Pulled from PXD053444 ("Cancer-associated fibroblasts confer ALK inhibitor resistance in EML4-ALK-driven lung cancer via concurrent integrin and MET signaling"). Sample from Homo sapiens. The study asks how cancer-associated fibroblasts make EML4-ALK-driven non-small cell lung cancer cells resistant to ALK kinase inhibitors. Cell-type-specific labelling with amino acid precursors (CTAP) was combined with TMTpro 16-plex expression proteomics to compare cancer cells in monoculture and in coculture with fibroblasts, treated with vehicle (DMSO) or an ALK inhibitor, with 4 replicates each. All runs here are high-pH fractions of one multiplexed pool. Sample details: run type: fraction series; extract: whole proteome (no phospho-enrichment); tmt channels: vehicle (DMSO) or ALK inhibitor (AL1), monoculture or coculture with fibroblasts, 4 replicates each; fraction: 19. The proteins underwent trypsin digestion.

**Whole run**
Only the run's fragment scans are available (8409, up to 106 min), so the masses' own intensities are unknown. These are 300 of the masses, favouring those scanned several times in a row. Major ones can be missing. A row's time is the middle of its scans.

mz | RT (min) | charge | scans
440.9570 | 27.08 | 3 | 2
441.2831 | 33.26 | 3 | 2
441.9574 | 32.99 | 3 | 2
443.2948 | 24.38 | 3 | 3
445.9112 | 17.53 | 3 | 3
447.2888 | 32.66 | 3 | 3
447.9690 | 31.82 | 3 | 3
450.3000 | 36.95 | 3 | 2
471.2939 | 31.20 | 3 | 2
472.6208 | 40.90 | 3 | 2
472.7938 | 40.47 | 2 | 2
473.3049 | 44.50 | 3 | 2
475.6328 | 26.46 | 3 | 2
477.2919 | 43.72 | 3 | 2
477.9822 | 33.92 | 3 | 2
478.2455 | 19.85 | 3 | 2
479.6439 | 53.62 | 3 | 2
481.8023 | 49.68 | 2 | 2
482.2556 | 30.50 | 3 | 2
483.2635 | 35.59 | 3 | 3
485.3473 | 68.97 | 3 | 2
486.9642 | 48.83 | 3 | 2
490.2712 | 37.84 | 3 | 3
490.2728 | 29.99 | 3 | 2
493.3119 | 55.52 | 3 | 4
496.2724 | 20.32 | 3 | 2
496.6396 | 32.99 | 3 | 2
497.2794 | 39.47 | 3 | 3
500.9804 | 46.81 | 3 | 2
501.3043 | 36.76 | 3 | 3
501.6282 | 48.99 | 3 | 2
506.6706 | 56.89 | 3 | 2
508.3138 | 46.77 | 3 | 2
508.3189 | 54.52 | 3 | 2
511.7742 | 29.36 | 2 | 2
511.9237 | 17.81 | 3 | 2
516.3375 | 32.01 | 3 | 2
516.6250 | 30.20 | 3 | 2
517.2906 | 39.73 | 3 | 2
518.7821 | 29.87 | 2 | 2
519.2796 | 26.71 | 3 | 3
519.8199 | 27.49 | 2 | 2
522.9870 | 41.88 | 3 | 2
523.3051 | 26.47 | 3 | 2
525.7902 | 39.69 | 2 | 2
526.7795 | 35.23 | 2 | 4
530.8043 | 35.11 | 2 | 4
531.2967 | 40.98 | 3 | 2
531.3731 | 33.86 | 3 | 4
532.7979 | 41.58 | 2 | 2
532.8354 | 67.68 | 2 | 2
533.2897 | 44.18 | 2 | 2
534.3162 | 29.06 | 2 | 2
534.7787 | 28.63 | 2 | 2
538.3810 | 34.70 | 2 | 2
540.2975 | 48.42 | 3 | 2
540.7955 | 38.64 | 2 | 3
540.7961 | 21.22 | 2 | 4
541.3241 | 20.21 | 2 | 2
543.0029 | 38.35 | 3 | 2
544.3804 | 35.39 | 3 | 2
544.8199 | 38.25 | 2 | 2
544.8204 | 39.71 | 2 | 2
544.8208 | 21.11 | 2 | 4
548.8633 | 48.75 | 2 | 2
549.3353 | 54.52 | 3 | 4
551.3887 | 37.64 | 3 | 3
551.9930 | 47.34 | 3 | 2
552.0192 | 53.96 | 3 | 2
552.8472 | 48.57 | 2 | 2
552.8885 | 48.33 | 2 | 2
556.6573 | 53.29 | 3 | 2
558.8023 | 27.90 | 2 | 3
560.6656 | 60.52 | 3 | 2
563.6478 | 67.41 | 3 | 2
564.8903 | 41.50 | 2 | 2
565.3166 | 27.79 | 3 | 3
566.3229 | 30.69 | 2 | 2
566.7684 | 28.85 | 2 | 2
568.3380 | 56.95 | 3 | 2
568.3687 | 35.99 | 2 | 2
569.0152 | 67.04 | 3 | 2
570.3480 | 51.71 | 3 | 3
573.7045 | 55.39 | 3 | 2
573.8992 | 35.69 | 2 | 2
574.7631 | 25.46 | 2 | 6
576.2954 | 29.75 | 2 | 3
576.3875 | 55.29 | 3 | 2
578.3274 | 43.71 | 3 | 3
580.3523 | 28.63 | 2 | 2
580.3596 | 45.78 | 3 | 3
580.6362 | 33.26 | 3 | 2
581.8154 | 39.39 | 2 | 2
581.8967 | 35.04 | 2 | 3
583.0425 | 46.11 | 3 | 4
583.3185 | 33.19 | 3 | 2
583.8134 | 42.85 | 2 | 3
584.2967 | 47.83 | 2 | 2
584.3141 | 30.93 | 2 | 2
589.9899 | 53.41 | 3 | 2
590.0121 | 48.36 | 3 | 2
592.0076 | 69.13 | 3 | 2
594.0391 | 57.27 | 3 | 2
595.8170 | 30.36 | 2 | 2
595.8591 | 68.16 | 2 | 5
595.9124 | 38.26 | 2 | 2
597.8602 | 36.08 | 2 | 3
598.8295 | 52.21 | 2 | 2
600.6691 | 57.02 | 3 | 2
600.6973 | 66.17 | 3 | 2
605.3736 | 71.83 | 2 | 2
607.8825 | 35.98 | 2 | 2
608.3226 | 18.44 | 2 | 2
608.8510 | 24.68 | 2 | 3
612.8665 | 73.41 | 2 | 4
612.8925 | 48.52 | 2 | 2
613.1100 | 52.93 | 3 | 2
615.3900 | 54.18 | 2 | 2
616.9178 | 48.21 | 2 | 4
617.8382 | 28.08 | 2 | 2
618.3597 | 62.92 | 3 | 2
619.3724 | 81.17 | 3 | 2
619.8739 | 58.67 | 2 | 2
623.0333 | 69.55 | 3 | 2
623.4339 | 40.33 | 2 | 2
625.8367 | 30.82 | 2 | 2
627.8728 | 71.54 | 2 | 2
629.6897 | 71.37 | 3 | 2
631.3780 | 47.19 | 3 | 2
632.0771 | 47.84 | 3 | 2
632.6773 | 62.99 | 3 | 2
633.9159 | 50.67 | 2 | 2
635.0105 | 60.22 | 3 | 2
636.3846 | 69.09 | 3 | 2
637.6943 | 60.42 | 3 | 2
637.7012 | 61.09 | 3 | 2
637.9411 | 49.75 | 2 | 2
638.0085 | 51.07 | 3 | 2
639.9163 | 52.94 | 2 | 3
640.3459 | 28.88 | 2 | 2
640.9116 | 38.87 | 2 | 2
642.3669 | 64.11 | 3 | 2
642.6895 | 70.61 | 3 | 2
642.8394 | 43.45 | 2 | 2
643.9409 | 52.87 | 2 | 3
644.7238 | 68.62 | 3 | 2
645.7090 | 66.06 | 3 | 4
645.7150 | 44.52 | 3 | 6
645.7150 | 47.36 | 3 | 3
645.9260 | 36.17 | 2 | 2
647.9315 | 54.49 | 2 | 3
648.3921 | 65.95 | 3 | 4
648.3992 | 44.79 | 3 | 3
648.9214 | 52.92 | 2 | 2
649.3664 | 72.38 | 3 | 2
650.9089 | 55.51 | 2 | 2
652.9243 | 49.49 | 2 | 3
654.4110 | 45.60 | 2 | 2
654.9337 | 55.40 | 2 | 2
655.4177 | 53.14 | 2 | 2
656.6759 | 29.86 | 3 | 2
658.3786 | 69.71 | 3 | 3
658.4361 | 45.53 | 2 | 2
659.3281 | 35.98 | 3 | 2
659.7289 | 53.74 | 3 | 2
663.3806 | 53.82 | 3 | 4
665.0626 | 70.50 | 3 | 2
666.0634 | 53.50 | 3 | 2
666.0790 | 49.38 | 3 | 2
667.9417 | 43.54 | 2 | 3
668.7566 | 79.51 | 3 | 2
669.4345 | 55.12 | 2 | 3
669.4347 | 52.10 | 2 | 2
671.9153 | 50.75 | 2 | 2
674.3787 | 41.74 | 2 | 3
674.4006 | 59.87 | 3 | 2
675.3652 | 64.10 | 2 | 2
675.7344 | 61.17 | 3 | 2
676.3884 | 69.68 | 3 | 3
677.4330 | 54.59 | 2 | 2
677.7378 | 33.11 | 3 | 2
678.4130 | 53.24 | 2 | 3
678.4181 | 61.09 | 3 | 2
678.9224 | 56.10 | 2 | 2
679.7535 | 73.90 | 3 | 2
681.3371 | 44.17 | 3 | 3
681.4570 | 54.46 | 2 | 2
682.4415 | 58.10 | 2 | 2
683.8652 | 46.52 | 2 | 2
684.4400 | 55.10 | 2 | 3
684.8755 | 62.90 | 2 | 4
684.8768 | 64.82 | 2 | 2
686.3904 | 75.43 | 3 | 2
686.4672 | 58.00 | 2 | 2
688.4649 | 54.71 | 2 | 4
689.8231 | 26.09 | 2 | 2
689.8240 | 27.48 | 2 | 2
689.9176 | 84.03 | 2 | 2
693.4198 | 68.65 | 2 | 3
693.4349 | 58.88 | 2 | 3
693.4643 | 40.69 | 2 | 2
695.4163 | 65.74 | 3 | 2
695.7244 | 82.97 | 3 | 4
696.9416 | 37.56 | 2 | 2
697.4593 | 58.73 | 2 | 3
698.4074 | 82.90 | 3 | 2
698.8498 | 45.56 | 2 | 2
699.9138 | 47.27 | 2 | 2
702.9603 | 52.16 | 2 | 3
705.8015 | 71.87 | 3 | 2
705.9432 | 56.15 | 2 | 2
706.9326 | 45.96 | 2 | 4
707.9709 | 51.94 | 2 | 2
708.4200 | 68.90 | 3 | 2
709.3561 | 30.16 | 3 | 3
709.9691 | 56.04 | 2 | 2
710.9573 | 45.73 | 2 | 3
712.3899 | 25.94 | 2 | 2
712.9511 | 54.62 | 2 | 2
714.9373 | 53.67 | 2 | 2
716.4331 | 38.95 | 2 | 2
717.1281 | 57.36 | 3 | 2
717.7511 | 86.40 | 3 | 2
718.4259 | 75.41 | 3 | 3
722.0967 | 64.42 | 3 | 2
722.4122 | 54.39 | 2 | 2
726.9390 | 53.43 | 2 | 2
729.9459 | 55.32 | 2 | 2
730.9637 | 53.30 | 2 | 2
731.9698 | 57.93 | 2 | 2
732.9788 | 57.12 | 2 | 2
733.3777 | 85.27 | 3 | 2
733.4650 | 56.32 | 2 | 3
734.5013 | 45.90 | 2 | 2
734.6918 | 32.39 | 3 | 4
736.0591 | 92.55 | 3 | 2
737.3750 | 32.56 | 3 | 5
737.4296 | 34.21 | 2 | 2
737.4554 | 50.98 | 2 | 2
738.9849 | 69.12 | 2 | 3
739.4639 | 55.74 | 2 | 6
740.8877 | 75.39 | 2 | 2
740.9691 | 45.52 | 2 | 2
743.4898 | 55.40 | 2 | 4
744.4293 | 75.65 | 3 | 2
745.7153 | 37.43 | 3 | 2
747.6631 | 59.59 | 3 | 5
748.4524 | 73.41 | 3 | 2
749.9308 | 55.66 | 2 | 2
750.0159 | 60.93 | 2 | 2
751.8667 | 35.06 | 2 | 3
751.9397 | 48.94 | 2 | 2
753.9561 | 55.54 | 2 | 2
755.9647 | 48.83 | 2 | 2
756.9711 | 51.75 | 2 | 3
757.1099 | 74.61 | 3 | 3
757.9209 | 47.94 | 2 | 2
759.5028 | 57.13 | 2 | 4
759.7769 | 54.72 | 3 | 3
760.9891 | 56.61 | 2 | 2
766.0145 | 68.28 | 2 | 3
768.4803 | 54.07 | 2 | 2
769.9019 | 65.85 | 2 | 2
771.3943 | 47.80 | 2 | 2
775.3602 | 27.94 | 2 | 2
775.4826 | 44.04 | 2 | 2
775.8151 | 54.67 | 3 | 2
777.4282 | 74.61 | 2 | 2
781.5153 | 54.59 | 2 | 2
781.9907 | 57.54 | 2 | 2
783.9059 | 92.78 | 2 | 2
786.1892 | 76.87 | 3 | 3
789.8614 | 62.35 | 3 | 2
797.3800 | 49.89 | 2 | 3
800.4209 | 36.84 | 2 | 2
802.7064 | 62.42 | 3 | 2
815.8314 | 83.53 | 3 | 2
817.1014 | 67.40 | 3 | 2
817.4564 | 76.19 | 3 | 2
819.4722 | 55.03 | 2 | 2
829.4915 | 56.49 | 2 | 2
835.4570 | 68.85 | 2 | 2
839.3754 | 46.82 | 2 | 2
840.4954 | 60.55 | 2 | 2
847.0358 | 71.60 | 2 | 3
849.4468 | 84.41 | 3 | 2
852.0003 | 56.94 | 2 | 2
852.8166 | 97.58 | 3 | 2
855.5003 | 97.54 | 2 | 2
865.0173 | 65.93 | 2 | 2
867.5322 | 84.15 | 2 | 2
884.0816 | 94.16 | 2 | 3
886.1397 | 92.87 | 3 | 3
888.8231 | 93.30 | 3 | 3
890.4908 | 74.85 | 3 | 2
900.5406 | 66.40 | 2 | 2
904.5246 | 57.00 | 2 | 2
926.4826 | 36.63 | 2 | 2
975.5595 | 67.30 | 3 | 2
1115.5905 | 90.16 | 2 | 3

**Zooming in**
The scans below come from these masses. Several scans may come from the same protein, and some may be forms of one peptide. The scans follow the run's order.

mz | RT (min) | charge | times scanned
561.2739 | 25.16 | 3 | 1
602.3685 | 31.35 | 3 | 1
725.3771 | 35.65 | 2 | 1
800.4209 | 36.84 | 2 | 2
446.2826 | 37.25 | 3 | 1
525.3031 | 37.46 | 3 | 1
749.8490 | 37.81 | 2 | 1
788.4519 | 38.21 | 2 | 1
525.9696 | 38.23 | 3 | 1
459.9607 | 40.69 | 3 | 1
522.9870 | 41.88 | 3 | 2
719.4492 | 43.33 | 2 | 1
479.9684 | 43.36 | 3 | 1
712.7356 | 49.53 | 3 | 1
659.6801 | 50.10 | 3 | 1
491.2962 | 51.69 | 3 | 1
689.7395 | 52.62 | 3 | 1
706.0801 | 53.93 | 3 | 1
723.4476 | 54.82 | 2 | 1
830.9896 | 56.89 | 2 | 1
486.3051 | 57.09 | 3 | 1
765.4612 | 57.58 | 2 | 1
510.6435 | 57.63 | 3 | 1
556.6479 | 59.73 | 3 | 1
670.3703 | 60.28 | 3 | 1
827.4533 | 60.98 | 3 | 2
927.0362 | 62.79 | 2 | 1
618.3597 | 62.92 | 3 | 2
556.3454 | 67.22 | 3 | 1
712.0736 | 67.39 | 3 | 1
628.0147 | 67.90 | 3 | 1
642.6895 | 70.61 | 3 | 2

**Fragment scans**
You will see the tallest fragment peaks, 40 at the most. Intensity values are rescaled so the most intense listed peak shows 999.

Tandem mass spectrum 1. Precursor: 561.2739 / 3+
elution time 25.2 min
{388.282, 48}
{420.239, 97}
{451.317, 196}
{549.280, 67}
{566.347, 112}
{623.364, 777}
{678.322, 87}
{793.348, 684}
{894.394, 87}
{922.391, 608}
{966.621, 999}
Fragment matches:
b1	420.239
y1	451.317
b2	549.280
y2	566.347
y3	623.364
b3	678.322
b4	793.348
a5	894.394
b5	922.391
Suggested sequence: [TMTpro]-DEEDEHGDK[TMTpro] [99%]

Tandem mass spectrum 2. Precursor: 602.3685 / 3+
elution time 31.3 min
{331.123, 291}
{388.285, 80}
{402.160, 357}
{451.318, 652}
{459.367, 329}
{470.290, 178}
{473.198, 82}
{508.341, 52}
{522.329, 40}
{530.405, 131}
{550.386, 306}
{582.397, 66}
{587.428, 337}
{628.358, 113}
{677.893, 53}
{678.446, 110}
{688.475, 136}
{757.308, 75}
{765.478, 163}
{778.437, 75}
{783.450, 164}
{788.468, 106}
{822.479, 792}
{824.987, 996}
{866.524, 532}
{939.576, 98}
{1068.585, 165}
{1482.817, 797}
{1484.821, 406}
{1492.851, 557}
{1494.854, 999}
Fragment matches:
y1	451.318
b3^2	470.290
y2	550.386
b6^2	628.358
b7^2	677.893
y3	678.446
y4	765.478
y5	866.524
b3	939.576
y7	1068.585
Suggested sequence: [TMTpro]-K[TMTpro]SDTSQVK[TMTpro] [99%]

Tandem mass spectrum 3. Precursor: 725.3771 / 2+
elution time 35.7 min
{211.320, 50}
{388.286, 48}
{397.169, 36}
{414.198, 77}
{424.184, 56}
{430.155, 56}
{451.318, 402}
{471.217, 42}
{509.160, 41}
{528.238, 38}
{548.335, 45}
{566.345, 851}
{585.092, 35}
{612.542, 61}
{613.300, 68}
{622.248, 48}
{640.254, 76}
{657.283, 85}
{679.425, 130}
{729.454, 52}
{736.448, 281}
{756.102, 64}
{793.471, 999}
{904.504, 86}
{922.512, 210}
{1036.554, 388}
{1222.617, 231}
Fragment matches:
b4-NH3	397.169
b4	414.198
int. GENE	430.155
y1	451.318
b5	528.238
y2-H2O	548.335
y2	566.345
b6-NH3	640.254
b6	657.283
y3	679.425
y4	736.448
y5	793.471
y6-H2O	904.504
y6	922.512
y7	1036.554
y9	1222.617
Suggested sequence: NIGENEGGIDK[TMTpro] [99%]

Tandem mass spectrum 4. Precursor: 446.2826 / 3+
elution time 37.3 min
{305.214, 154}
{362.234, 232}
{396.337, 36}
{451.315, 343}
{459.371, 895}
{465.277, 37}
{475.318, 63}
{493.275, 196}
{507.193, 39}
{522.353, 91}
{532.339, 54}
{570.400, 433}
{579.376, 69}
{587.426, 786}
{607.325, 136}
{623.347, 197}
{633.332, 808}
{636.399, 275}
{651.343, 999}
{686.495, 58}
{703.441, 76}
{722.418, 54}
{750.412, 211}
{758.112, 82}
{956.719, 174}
Fragment matches: none
Suggested sequence: no reliable match

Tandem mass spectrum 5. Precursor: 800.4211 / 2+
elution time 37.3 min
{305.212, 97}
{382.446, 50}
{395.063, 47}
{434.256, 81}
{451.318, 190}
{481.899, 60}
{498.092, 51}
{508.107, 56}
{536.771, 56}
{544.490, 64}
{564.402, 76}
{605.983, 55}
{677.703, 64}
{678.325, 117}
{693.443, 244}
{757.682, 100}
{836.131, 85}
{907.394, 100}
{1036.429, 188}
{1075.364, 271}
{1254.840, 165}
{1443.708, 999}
Fragment matches:
cleaved tag	305.212
b1	434.256
y1	451.318
y2	564.402
b3	678.325
y3	693.443
b5	907.394
b6	1036.429
Suggested sequence: [TMTpro]-EEDNDEIK[TMTpro] [99%]

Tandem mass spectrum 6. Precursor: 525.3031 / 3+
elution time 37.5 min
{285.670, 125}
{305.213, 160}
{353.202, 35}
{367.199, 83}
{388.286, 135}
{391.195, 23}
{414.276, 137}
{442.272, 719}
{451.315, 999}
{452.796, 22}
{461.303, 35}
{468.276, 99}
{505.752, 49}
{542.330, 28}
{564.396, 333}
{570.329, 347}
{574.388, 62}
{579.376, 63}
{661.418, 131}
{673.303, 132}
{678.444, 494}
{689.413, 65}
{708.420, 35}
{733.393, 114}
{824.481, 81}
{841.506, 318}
Fragment matches:
b2^2	285.670
cleaved tag	305.213
b3^2	367.199
int. YNL	391.195
a1	414.276
b1	442.272
y1	451.315
b5^2	505.752
a2	542.330
y2	564.396
b2	570.329
y3-NH3	661.418
y3	678.444
b3	733.393
y4-NH3	824.481
y4	841.506
Suggested sequence: [TMTpro]-HQYYNLK[TMTpro] [99%]

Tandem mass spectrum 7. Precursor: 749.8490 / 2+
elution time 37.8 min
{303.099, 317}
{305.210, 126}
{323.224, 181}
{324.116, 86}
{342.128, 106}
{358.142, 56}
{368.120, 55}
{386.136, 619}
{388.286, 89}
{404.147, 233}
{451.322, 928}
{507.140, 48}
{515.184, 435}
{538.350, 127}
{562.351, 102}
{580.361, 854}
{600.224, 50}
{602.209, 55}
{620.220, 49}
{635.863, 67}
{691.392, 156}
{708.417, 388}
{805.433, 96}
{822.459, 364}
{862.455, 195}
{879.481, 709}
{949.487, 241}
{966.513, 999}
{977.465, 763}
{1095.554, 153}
Fragment matches:
b2	303.099
cleaved tag	305.210
b3-H2O	386.136
b3	404.147
y1	451.322
b4-H2O	515.184
y2-H2O	562.351
y2	580.361
b5-H2O	602.209
b5	620.220
y3-NH3	691.392
y3	708.417
y4-NH3	805.433
y4	822.459
y5-NH3	862.455
y5	879.481
y6-NH3	949.487
y6	966.513
y7	1095.554
Suggested sequence: [Acetyl]-METESGNQEK[TMTpro] [90%]

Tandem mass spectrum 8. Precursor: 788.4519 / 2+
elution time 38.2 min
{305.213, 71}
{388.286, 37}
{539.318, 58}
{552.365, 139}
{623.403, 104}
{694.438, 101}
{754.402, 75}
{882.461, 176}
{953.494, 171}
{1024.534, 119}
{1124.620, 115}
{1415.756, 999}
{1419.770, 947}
Fragment matches:
cleaved tag	305.213
b2	539.318
y2	552.365
y3	623.403
y4	694.438
b4	754.402
b5	882.461
b6	953.494
b7	1024.534
y8	1124.620
Suggested sequence: [TMTpro]-FSSQQAATK[TMTpro] [99%]

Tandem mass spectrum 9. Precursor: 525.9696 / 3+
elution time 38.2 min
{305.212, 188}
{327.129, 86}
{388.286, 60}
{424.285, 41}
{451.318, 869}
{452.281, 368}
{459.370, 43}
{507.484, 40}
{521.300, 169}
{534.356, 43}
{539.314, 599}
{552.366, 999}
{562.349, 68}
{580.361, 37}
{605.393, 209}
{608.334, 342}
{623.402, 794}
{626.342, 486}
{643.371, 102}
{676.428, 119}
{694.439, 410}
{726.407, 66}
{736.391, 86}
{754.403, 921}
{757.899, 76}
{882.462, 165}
The same neutral mass as scan 8, in a different charge state and at about the same time. Shared peaks include that scan's b2, b4, b5, y2, y3 and y4.
Fragment matches:
cleaved tag	305.212
a1	424.285
y1	451.318
b1	452.281
b2-H2O	521.300
y2-H2O	534.356
b2	539.314
y2	552.366
y3-H2O	605.393
b3-H2O	608.334
y3	623.402
b3	626.342
y4-H2O	676.428
y4	694.439
a4	726.407
b4-H2O	736.391
b4	754.403
b5	882.462
Suggested sequence: [TMTpro]-FSSQQAATK[TMTpro] [99%]

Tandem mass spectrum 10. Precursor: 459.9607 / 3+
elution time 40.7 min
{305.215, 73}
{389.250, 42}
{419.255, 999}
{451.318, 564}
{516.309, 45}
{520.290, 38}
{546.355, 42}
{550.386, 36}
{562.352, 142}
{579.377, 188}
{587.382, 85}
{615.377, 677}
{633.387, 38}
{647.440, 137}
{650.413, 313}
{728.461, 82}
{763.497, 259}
Fragment matches:
cleaved tag	305.215
b1	419.255
y1	451.318
b2	516.309
y2-NH3	562.352
y2	579.377
a3	587.382
b3	615.377
y3-NH3	633.387
y3	650.413
b4	728.461
y4	763.497
Suggested sequence: [TMTpro]-NPVIAQK[TMTpro] [99%]

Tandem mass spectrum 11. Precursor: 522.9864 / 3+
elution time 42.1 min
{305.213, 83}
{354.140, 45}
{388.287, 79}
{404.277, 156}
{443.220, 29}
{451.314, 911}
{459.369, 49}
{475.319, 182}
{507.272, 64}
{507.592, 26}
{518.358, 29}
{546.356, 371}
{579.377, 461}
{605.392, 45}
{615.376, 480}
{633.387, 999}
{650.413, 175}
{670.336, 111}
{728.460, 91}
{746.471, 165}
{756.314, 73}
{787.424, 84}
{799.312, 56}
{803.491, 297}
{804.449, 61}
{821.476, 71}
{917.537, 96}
Fragment matches:
cleaved tag	305.213
b1	404.277
y1	451.314
b2	475.319
a3	518.358
b3	546.356
y2	579.377
a4	605.392
b4-H2O	615.376
b4	633.387
y3	650.413
b5-H2O	728.460
b5	746.471
b6	803.491
y5-NH3	804.449
y5	821.476
b7	917.537
Suggested sequence: [TMTpro]-VAASIGNAQK[TMTpro] [99%]

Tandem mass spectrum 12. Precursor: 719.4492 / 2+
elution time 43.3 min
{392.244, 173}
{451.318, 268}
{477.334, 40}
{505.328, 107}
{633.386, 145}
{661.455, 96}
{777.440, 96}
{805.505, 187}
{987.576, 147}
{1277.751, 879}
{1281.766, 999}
Fragment matches:
b1	392.244
y1	451.318
a2	477.334
b2	505.328
b3	633.386
y3	661.455
b5	777.440
y5	805.505
b7	987.576
Suggested sequence: [TMTpro]-SIQSGPLK[TMTpro] [99%]

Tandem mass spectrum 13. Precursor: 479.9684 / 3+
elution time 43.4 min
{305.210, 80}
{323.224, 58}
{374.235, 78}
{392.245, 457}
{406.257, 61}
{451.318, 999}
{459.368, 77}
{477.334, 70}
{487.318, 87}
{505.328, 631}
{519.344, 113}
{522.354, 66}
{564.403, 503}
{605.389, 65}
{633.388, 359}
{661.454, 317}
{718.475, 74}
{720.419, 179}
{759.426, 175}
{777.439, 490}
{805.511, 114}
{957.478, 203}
Same neutral mass as scan 12, in a different charge state and at about the same time. Recurring here: scan 12's b1, b2, b3, b5, y1, y3 and y5.
Fragment matches:
b1	392.245
y1	451.318
a2	477.334
b2-H2O	487.318
b2	505.328
y2	564.403
a3	605.389
b3	633.388
y3	661.454
y4	718.475
b4	720.419
b5-H2O	759.426
b5	777.439
y5	805.511
Suggested sequence: [TMTpro]-SIQSGPLK[TMTpro] [99%]

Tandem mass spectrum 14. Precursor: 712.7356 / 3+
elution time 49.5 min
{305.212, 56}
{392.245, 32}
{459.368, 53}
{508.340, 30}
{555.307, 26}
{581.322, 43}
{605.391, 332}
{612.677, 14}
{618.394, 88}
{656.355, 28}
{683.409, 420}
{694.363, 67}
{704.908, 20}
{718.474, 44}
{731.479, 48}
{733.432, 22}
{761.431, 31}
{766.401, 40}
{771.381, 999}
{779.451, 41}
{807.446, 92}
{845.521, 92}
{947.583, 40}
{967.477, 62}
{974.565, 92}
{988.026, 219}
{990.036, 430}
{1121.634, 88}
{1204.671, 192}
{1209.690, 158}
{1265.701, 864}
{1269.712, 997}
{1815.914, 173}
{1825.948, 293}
Fragment matches:
cleaved tag	305.212
b1	392.245
y2	508.340
b2	555.307
y3	605.391
b3	656.355
y10^2	683.409
y4	718.474
b11^2	766.401
b4	771.381
y7	947.583
Suggested sequence: [TMTpro]-SYTDYRVGTALPGK[TMTpro] [99%]

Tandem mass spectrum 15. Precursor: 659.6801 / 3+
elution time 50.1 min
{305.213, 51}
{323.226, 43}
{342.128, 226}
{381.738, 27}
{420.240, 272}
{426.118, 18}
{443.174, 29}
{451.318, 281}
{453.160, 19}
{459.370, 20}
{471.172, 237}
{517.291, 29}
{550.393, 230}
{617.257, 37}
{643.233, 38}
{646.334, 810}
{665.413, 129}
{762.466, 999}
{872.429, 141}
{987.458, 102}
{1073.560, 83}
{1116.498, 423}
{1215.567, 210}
Fragment matches:
cleaved tag	305.213
int. PED	342.128
y4^2	381.738
b1	420.240
y1	451.318
int. EPED	471.172
b2	517.291
b3	646.334
y3	665.413
y4	762.466
b5	872.429
b6	987.458
b7	1116.498
b8	1215.567
Suggested sequence: [TMTpro]-DPEPEDEVPDVK[TMTpro] [99%]

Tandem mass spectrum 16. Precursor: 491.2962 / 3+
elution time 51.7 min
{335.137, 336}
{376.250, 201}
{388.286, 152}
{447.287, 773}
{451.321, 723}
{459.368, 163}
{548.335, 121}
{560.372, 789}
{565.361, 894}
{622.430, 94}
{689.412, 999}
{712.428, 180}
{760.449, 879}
Fragment matches:
b1	376.250
b2	447.287
y1	451.321
y2-NH3	548.335
b3	560.372
y2	565.361
b4	689.412
y3	712.428
b5	760.449
Suggested sequence: [TMTpro]-AAIEAFNK[TMTpro] [99%]

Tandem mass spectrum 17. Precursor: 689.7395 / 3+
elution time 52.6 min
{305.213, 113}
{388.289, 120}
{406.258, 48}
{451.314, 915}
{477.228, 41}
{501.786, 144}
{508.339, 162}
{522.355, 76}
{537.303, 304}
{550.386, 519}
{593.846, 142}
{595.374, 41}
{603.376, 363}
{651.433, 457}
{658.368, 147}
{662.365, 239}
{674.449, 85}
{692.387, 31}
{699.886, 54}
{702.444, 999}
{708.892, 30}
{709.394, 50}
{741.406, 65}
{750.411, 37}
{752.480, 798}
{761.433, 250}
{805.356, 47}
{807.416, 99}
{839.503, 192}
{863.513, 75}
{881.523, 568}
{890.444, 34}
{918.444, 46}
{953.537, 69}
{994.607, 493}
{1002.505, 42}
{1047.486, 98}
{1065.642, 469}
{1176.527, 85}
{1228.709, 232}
Fragment matches:
cleaved tag	305.213
y1	451.314
b6^2	501.786
b7^2	537.303
y2	550.386
b8^2	593.846
b3	603.376
y3	651.433
b9^2	658.368
a4	674.449
b10-H2O^2	699.886
b4	702.444
b10^2	708.892
b10^2 isotope	709.394
b11-H2O^2	750.411
y4	752.480
b5	839.503
y5-H2O	863.513
y5	881.523
y6	994.607
y7	1065.642
y8	1228.709
Suggested sequence: [TMTpro]-IGQVHYALETTVK[TMTpro] [99%]

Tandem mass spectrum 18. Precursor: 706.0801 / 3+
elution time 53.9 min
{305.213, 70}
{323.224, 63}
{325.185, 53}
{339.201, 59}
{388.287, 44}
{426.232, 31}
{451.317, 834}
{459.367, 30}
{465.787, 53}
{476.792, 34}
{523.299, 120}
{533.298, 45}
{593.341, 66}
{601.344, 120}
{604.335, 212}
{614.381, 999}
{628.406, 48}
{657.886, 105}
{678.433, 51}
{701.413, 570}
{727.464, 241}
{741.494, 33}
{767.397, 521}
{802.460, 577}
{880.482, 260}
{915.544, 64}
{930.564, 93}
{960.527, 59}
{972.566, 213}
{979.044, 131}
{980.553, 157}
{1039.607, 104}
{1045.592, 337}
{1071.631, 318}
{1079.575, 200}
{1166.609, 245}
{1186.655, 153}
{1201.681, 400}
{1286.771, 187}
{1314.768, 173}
Fragment matches:
cleaved tag	305.213
b3^2	323.224
y1	451.317
b6^2	465.787
b7^2	523.299
b9^2	601.344
y2	614.381
b3-NH3	628.406
b10^2	657.886
y3	701.413
b4-NH3	741.494
y4	802.460
y5	915.544
b6	930.564
y6	972.566
b7	1045.592
y7	1071.631
y8	1186.655
b9	1201.681
a10	1286.771
b10	1314.768
Suggested sequence: [TMTpro]-RALIGDDVGLTSYK[TMTpro] [99%]

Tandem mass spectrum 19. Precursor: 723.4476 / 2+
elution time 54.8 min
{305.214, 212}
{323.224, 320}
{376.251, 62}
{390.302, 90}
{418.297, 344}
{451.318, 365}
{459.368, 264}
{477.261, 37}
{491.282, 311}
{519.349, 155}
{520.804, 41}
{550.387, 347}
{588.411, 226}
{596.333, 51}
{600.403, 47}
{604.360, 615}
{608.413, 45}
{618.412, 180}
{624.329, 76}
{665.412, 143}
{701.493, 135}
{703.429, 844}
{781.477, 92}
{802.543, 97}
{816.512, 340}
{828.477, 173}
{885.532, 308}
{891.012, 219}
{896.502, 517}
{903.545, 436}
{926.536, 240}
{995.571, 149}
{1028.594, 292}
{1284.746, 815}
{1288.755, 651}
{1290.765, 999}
Fragment matches:
cleaved tag	305.214
a1	390.302
b1	418.297
y1	451.318
b2	519.349
y2	550.387
b3-H2O	600.403
b3	618.412
y3	665.412
b4	781.477
y4	828.477
b5	896.502
b6	995.571
y6	1028.594
Suggested sequence: [TMTpro]-LTVYDVK[TMTpro] [99%]

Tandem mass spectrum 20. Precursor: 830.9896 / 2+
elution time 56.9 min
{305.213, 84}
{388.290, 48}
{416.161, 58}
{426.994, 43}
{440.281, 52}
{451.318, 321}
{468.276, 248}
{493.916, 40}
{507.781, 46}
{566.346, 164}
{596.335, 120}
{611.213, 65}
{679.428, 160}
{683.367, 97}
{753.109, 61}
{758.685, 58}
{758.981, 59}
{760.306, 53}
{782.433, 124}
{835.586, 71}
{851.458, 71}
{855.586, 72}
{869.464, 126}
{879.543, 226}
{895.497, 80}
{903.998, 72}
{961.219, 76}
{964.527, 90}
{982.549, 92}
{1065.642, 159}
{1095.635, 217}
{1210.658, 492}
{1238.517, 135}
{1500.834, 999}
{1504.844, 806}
Fragment matches:
cleaved tag	305.213
y1	451.318
b1	468.276
y2	566.346
b2	596.335
y3	679.428
b3	683.367
b4	782.433
b5-H2O	851.458
b5	869.464
y5	879.543
b6	982.549
y7	1065.642
b7	1095.635
b8	1210.658
Suggested sequence: [TMTpro]-YQSVSLLDK[TMTpro] [99%]

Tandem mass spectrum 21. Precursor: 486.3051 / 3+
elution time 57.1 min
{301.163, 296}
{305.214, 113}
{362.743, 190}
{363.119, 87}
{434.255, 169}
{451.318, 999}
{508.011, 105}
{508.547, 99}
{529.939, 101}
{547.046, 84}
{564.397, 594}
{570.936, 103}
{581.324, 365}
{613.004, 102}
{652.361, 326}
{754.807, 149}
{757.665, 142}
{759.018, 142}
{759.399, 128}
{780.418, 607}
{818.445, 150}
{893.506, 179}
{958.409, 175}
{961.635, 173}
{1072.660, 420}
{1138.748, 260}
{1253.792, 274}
Fragment matches:
cleaved tag	305.214
b1	434.255
y1	451.318
y2	564.397
b2	581.324
b3	652.361
b4	780.418
b5	893.506
Suggested sequence: [TMTpro]-EFAQIIK[TMTpro] [50%]; else [TMTpro]-EFAQLIK[TMTpro] [50%]
The sequence fits with Ile and with Leu.

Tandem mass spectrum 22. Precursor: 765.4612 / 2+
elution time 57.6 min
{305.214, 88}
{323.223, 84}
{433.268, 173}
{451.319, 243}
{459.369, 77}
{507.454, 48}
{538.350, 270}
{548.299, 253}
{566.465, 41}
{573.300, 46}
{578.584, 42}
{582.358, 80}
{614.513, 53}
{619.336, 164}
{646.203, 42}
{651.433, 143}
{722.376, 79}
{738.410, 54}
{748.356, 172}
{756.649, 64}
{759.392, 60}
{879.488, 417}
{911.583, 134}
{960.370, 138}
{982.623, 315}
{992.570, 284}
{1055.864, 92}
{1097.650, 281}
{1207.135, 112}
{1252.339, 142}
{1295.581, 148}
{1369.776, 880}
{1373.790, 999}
Fragment matches:
cleaved tag	305.214
b1	433.268
y1	451.319
y2	538.350
b2	548.299
b3	619.336
y3	651.433
b5	879.488
y5	911.583
y6	982.623
b6	992.570
y7	1097.650
Suggested sequence: [TMTpro]-QDAFLLSK[TMTpro] [99%]

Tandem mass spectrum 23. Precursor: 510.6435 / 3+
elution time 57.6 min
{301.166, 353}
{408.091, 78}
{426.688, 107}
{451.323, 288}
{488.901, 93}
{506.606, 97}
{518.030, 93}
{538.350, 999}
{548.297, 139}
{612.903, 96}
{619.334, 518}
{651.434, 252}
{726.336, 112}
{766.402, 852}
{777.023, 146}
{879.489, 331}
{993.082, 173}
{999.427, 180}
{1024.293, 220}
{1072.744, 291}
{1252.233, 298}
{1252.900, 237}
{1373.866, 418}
The same neutral mass as scan 22, in a different charge state and at about the same time. The peaks in common include that scan's b2, b3, b5, y1, y2 and y3.
Fragment matches:
y1	451.323
y2	538.350
b2	548.297
b3	619.334
y3	651.434
b4	766.402
b5	879.489
Suggested sequence: [TMTpro]-QDAFLLSK[TMTpro] [99%]

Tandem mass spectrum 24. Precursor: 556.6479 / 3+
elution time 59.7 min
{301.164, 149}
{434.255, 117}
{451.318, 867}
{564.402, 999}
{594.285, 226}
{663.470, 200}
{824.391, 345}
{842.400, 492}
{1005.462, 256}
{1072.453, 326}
Fragment matches:
b1	434.255
y1	451.318
y2	564.402
b2	594.285
y3	663.470
b4-H2O	824.391
b4	842.400
b5	1005.462
Suggested sequence: [TMTpro]-EC[Carbamidomethyl]FTYVLK[TMTpro] [99%]

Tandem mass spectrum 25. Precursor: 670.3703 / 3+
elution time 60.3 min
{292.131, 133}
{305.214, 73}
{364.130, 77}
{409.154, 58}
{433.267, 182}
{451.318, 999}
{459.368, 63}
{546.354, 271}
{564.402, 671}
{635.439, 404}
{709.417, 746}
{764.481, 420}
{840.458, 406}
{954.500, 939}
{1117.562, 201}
Fragment matches:
cleaved tag	305.214
int. YMN	409.154
b1	433.267
y1	451.318
b2	546.354
y2	564.402
y3	635.439
b3	709.417
y4	764.481
b4	840.458
b5	954.500
b6	1117.562
Suggested sequence: [TMTpro]-QLYMNYQEALK[TMTpro] [99%]

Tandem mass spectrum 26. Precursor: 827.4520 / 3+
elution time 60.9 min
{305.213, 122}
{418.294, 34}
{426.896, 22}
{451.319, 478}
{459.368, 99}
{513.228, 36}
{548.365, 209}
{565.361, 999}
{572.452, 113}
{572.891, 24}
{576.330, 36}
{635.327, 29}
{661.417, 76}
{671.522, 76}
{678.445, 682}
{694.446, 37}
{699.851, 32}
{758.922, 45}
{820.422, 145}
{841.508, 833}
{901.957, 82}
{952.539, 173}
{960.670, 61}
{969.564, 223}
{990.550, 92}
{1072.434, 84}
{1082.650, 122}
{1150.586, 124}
Fragment matches:
cleaved tag	305.213
y1	451.319
y2	565.361
y3-NH3	661.417
y3	678.445
b9^2	699.851
b11^2	820.422
y4	841.508
b12^2	901.957
y5-NH3	952.539
y5	969.564
b6	990.550
y6	1082.650
b7	1150.586
Suggested sequence: [TMTpro]-RSIEEAC[Carbamidomethyl]FTLQYLNK[TMTpro] [99%]

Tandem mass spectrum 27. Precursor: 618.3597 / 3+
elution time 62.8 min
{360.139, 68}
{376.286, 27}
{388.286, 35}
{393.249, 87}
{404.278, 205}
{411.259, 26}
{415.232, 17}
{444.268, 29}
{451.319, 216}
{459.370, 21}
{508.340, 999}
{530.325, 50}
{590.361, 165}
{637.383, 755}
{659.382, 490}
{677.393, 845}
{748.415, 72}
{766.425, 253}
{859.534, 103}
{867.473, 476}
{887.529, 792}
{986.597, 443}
Fragment matches:
int. TEE	360.139
a1	376.286
b1	404.278
int. PLVT	411.259
y1	451.319
y2	508.340
b2	590.361
y3	637.383
b3-H2O	659.382
b3	677.393
y4-H2O	748.415
y4	766.425
a5	859.534
y5	867.473
b5	887.529
b6	986.597
Suggested sequence: [TMTpro]-VWSPLVTEEGK[TMTpro] [99%]

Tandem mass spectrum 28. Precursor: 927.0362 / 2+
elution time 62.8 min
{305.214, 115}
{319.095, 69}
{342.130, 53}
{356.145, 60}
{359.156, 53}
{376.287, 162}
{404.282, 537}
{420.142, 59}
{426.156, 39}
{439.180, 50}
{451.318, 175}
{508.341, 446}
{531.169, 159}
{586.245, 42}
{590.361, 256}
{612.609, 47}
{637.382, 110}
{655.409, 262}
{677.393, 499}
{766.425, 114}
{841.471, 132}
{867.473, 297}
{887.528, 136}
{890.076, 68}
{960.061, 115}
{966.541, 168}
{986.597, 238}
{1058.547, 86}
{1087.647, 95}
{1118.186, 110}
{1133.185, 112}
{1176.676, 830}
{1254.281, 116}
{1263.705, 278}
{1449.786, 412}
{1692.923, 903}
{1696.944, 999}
The same neutral mass as scan 27, in a different charge state and at about the same time. Recurring here: that scan's b3, b5, b6, y1, y2, y3, y4 and y5.
Fragment matches:
cleaved tag	305.214
a1	376.287
b1	404.282
y1	451.318
y2	508.341
b2	590.361
y3	637.382
b3	677.393
y4	766.425
y5	867.473
b5	887.528
y6	966.541
b6	986.597
b7	1087.647
y8	1176.676
y9	1263.705
y10	1449.786
Suggested sequence: [TMTpro]-VWSPLVTEEGK[TMTpro] [99%]

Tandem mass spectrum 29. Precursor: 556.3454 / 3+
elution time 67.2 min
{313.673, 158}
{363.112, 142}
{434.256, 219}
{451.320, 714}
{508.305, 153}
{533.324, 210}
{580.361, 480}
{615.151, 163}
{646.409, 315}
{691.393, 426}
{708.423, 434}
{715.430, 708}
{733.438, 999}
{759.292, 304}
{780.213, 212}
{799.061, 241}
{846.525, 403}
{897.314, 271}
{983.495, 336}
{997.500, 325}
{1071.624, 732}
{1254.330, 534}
Fragment matches:
b1	434.256
y1	451.320
b2	533.324
y2	580.361
b3	646.409
y3-NH3	691.393
y3	708.423
b4-H2O	715.430
b4	733.438
b5	846.525
Suggested sequence: [TMTpro]-EVLSLLQEK[TMTpro] [99%]

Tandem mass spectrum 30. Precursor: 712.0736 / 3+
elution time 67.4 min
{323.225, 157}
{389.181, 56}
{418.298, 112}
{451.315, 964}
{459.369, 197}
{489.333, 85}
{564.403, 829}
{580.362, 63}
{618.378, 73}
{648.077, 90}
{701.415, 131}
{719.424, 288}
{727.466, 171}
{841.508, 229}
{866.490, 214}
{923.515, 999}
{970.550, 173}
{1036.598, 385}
Fragment matches:
b1	418.298
y1	451.315
b2	489.333
y2	564.403
b3	618.378
b4-H2O	701.415
b4	719.424
y3	727.466
y4	841.508
b5	866.490
b6	923.515
y5	970.550
b7	1036.598
Suggested sequence: [TMTpro]-IAETFGLQENYIK[TMTpro] [99%]

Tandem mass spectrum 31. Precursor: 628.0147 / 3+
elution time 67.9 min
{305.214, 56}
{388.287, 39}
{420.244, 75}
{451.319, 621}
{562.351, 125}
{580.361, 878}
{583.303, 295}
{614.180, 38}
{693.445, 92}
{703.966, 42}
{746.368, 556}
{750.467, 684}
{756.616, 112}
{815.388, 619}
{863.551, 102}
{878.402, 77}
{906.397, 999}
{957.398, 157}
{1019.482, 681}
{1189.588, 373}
Fragment matches:
cleaved tag	305.214
b1	420.244
y1	451.319
y2-H2O	562.351
y2	580.361
b2	583.303
y3	693.445
b3	746.368
y4	750.467
y5	863.551
a4	878.402
b4	906.397
b5	1019.482
b7	1189.588
Suggested sequence: [TMTpro]-DYYC[Carbamidomethyl]ILGIEK[TMTpro] [99%]

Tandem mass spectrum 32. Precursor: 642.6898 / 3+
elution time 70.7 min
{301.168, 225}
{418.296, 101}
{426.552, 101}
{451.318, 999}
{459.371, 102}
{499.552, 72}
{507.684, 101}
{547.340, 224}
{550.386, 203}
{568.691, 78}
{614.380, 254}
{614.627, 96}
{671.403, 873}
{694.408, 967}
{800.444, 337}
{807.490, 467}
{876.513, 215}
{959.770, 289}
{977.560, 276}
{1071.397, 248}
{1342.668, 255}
Fragment matches:
b1	418.296
y1	451.318
b2	547.340
y2	614.380
y3	671.403
b3	694.408
y4	800.444
b4	807.490
b5-H2O	876.513
b6-H2O	977.560
Suggested sequence: [TMTpro]-IEFISTMEGYK[TMTpro] [99%]

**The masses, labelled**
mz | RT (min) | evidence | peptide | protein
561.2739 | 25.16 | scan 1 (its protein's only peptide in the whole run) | [TMTpro]-DEEDEHGDK[TMTpro] | DDX23 (rests on one peptide)
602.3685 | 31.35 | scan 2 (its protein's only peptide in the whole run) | [TMTpro]-K[TMTpro]SDTSQVK[TMTpro] | IGF2R (rests on one peptide)
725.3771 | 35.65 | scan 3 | NIGENEGGIDK[TMTpro] | GBE1
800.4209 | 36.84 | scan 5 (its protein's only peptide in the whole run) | [TMTpro]-EEDNDEIK[TMTpro] | CHORDC1 (rests on one peptide)
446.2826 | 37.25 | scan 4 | unlabelled | -
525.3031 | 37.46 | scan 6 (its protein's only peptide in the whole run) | [TMTpro]-HQYYNLK[TMTpro] | GTF2F2 (rests on one peptide)
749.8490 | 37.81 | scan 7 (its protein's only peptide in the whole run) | [Acetyl]-METESGNQEK[TMTpro] | LARP7 (rests on one peptide)
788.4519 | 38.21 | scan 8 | [TMTpro]-FSSQQAATK[TMTpro] | PSIP1
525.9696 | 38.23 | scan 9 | [TMTpro]-FSSQQAATK[TMTpro] | PSIP1
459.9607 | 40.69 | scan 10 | [TMTpro]-NPVIAQK[TMTpro] | STIP1
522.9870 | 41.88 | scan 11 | [TMTpro]-VAASIGNAQK[TMTpro] | PDLIM1
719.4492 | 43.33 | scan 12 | [TMTpro]-SIQSGPLK[TMTpro] | IMMT
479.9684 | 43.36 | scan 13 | [TMTpro]-SIQSGPLK[TMTpro] | IMMT
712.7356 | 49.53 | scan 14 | [TMTpro]-SYTDYRVGTALPGK[TMTpro] | GBE1
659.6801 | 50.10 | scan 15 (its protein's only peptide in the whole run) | [TMTpro]-DPEPEDEVPDVK[TMTpro] | MRPS5 (rests on one peptide)
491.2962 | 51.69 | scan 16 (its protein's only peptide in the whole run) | [TMTpro]-AAIEAFNK[TMTpro] | SRP68 (rests on one peptide)
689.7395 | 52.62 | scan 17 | [TMTpro]-IGQVHYALETTVK[TMTpro] | LNPEP
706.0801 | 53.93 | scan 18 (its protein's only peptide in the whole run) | [TMTpro]-RALIGDDVGLTSYK[TMTpro] | NCBP3 (rests on one peptide)
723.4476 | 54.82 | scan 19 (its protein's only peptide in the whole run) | [TMTpro]-LTVYDVK[TMTpro] | INPP4B (rests on one peptide)
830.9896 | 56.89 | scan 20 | [TMTpro]-YQSVSLLDK[TMTpro] | LNPEP
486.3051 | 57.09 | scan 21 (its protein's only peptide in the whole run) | [TMTpro]-EFAQIIK[TMTpro] (I or L uncertain) | FH (or a close relative) (rests on one peptide)
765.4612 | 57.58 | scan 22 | [TMTpro]-QDAFLLSK[TMTpro] | THOP1
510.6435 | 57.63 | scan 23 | [TMTpro]-QDAFLLSK[TMTpro] | THOP1
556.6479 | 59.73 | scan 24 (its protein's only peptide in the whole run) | [TMTpro]-EC[Carbamidomethyl]FTYVLK[TMTpro] | XPNPEP1 (rests on one peptide)
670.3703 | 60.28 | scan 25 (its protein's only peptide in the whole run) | [TMTpro]-QLYMNYQEALK[TMTpro] | RAPH1 (rests on one peptide)
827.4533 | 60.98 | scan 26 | [TMTpro]-RSIEEAC[Carbamidomethyl]FTLQYLNK[TMTpro] | MAP1B
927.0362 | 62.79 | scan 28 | [TMTpro]-VWSPLVTEEGK[TMTpro] | PDLIM1
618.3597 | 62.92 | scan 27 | [TMTpro]-VWSPLVTEEGK[TMTpro] | PDLIM1
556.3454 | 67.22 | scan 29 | [TMTpro]-EVLSLLQEK[TMTpro] | MTHFD1L
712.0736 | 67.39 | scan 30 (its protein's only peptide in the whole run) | [TMTpro]-IAETFGLQENYIK[TMTpro] | NUB1 (rests on one peptide)
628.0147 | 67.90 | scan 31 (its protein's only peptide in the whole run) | [TMTpro]-DYYC[Carbamidomethyl]ILGIEK[TMTpro] | DNAJB4 (rests on one peptide)
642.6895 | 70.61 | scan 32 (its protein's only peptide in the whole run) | [TMTpro]-IEFISTMEGYK[TMTpro] | GGH (rests on one peptide)

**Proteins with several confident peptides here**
- Scans 3 and 14: 2 peptides of 1,4-alpha-glucan-branching enzyme (GBE1, Q04446). These scans cover residues 58-68 and 632-645 of its 702 residues.
- Scans 11, 27 and 28: 2 peptides of PDZ and LIM domain protein 1 (PDLIM1, O00151). These scans cover residues 88-98 and 247-256 of its 329 residues.
- Scans 17 and 20: 2 peptides of Leucyl-cystinyl aminopeptidase (LNPEP, Q9UIQ6). These scans cover residues 387-399 and 668-676 of its 1025 residues.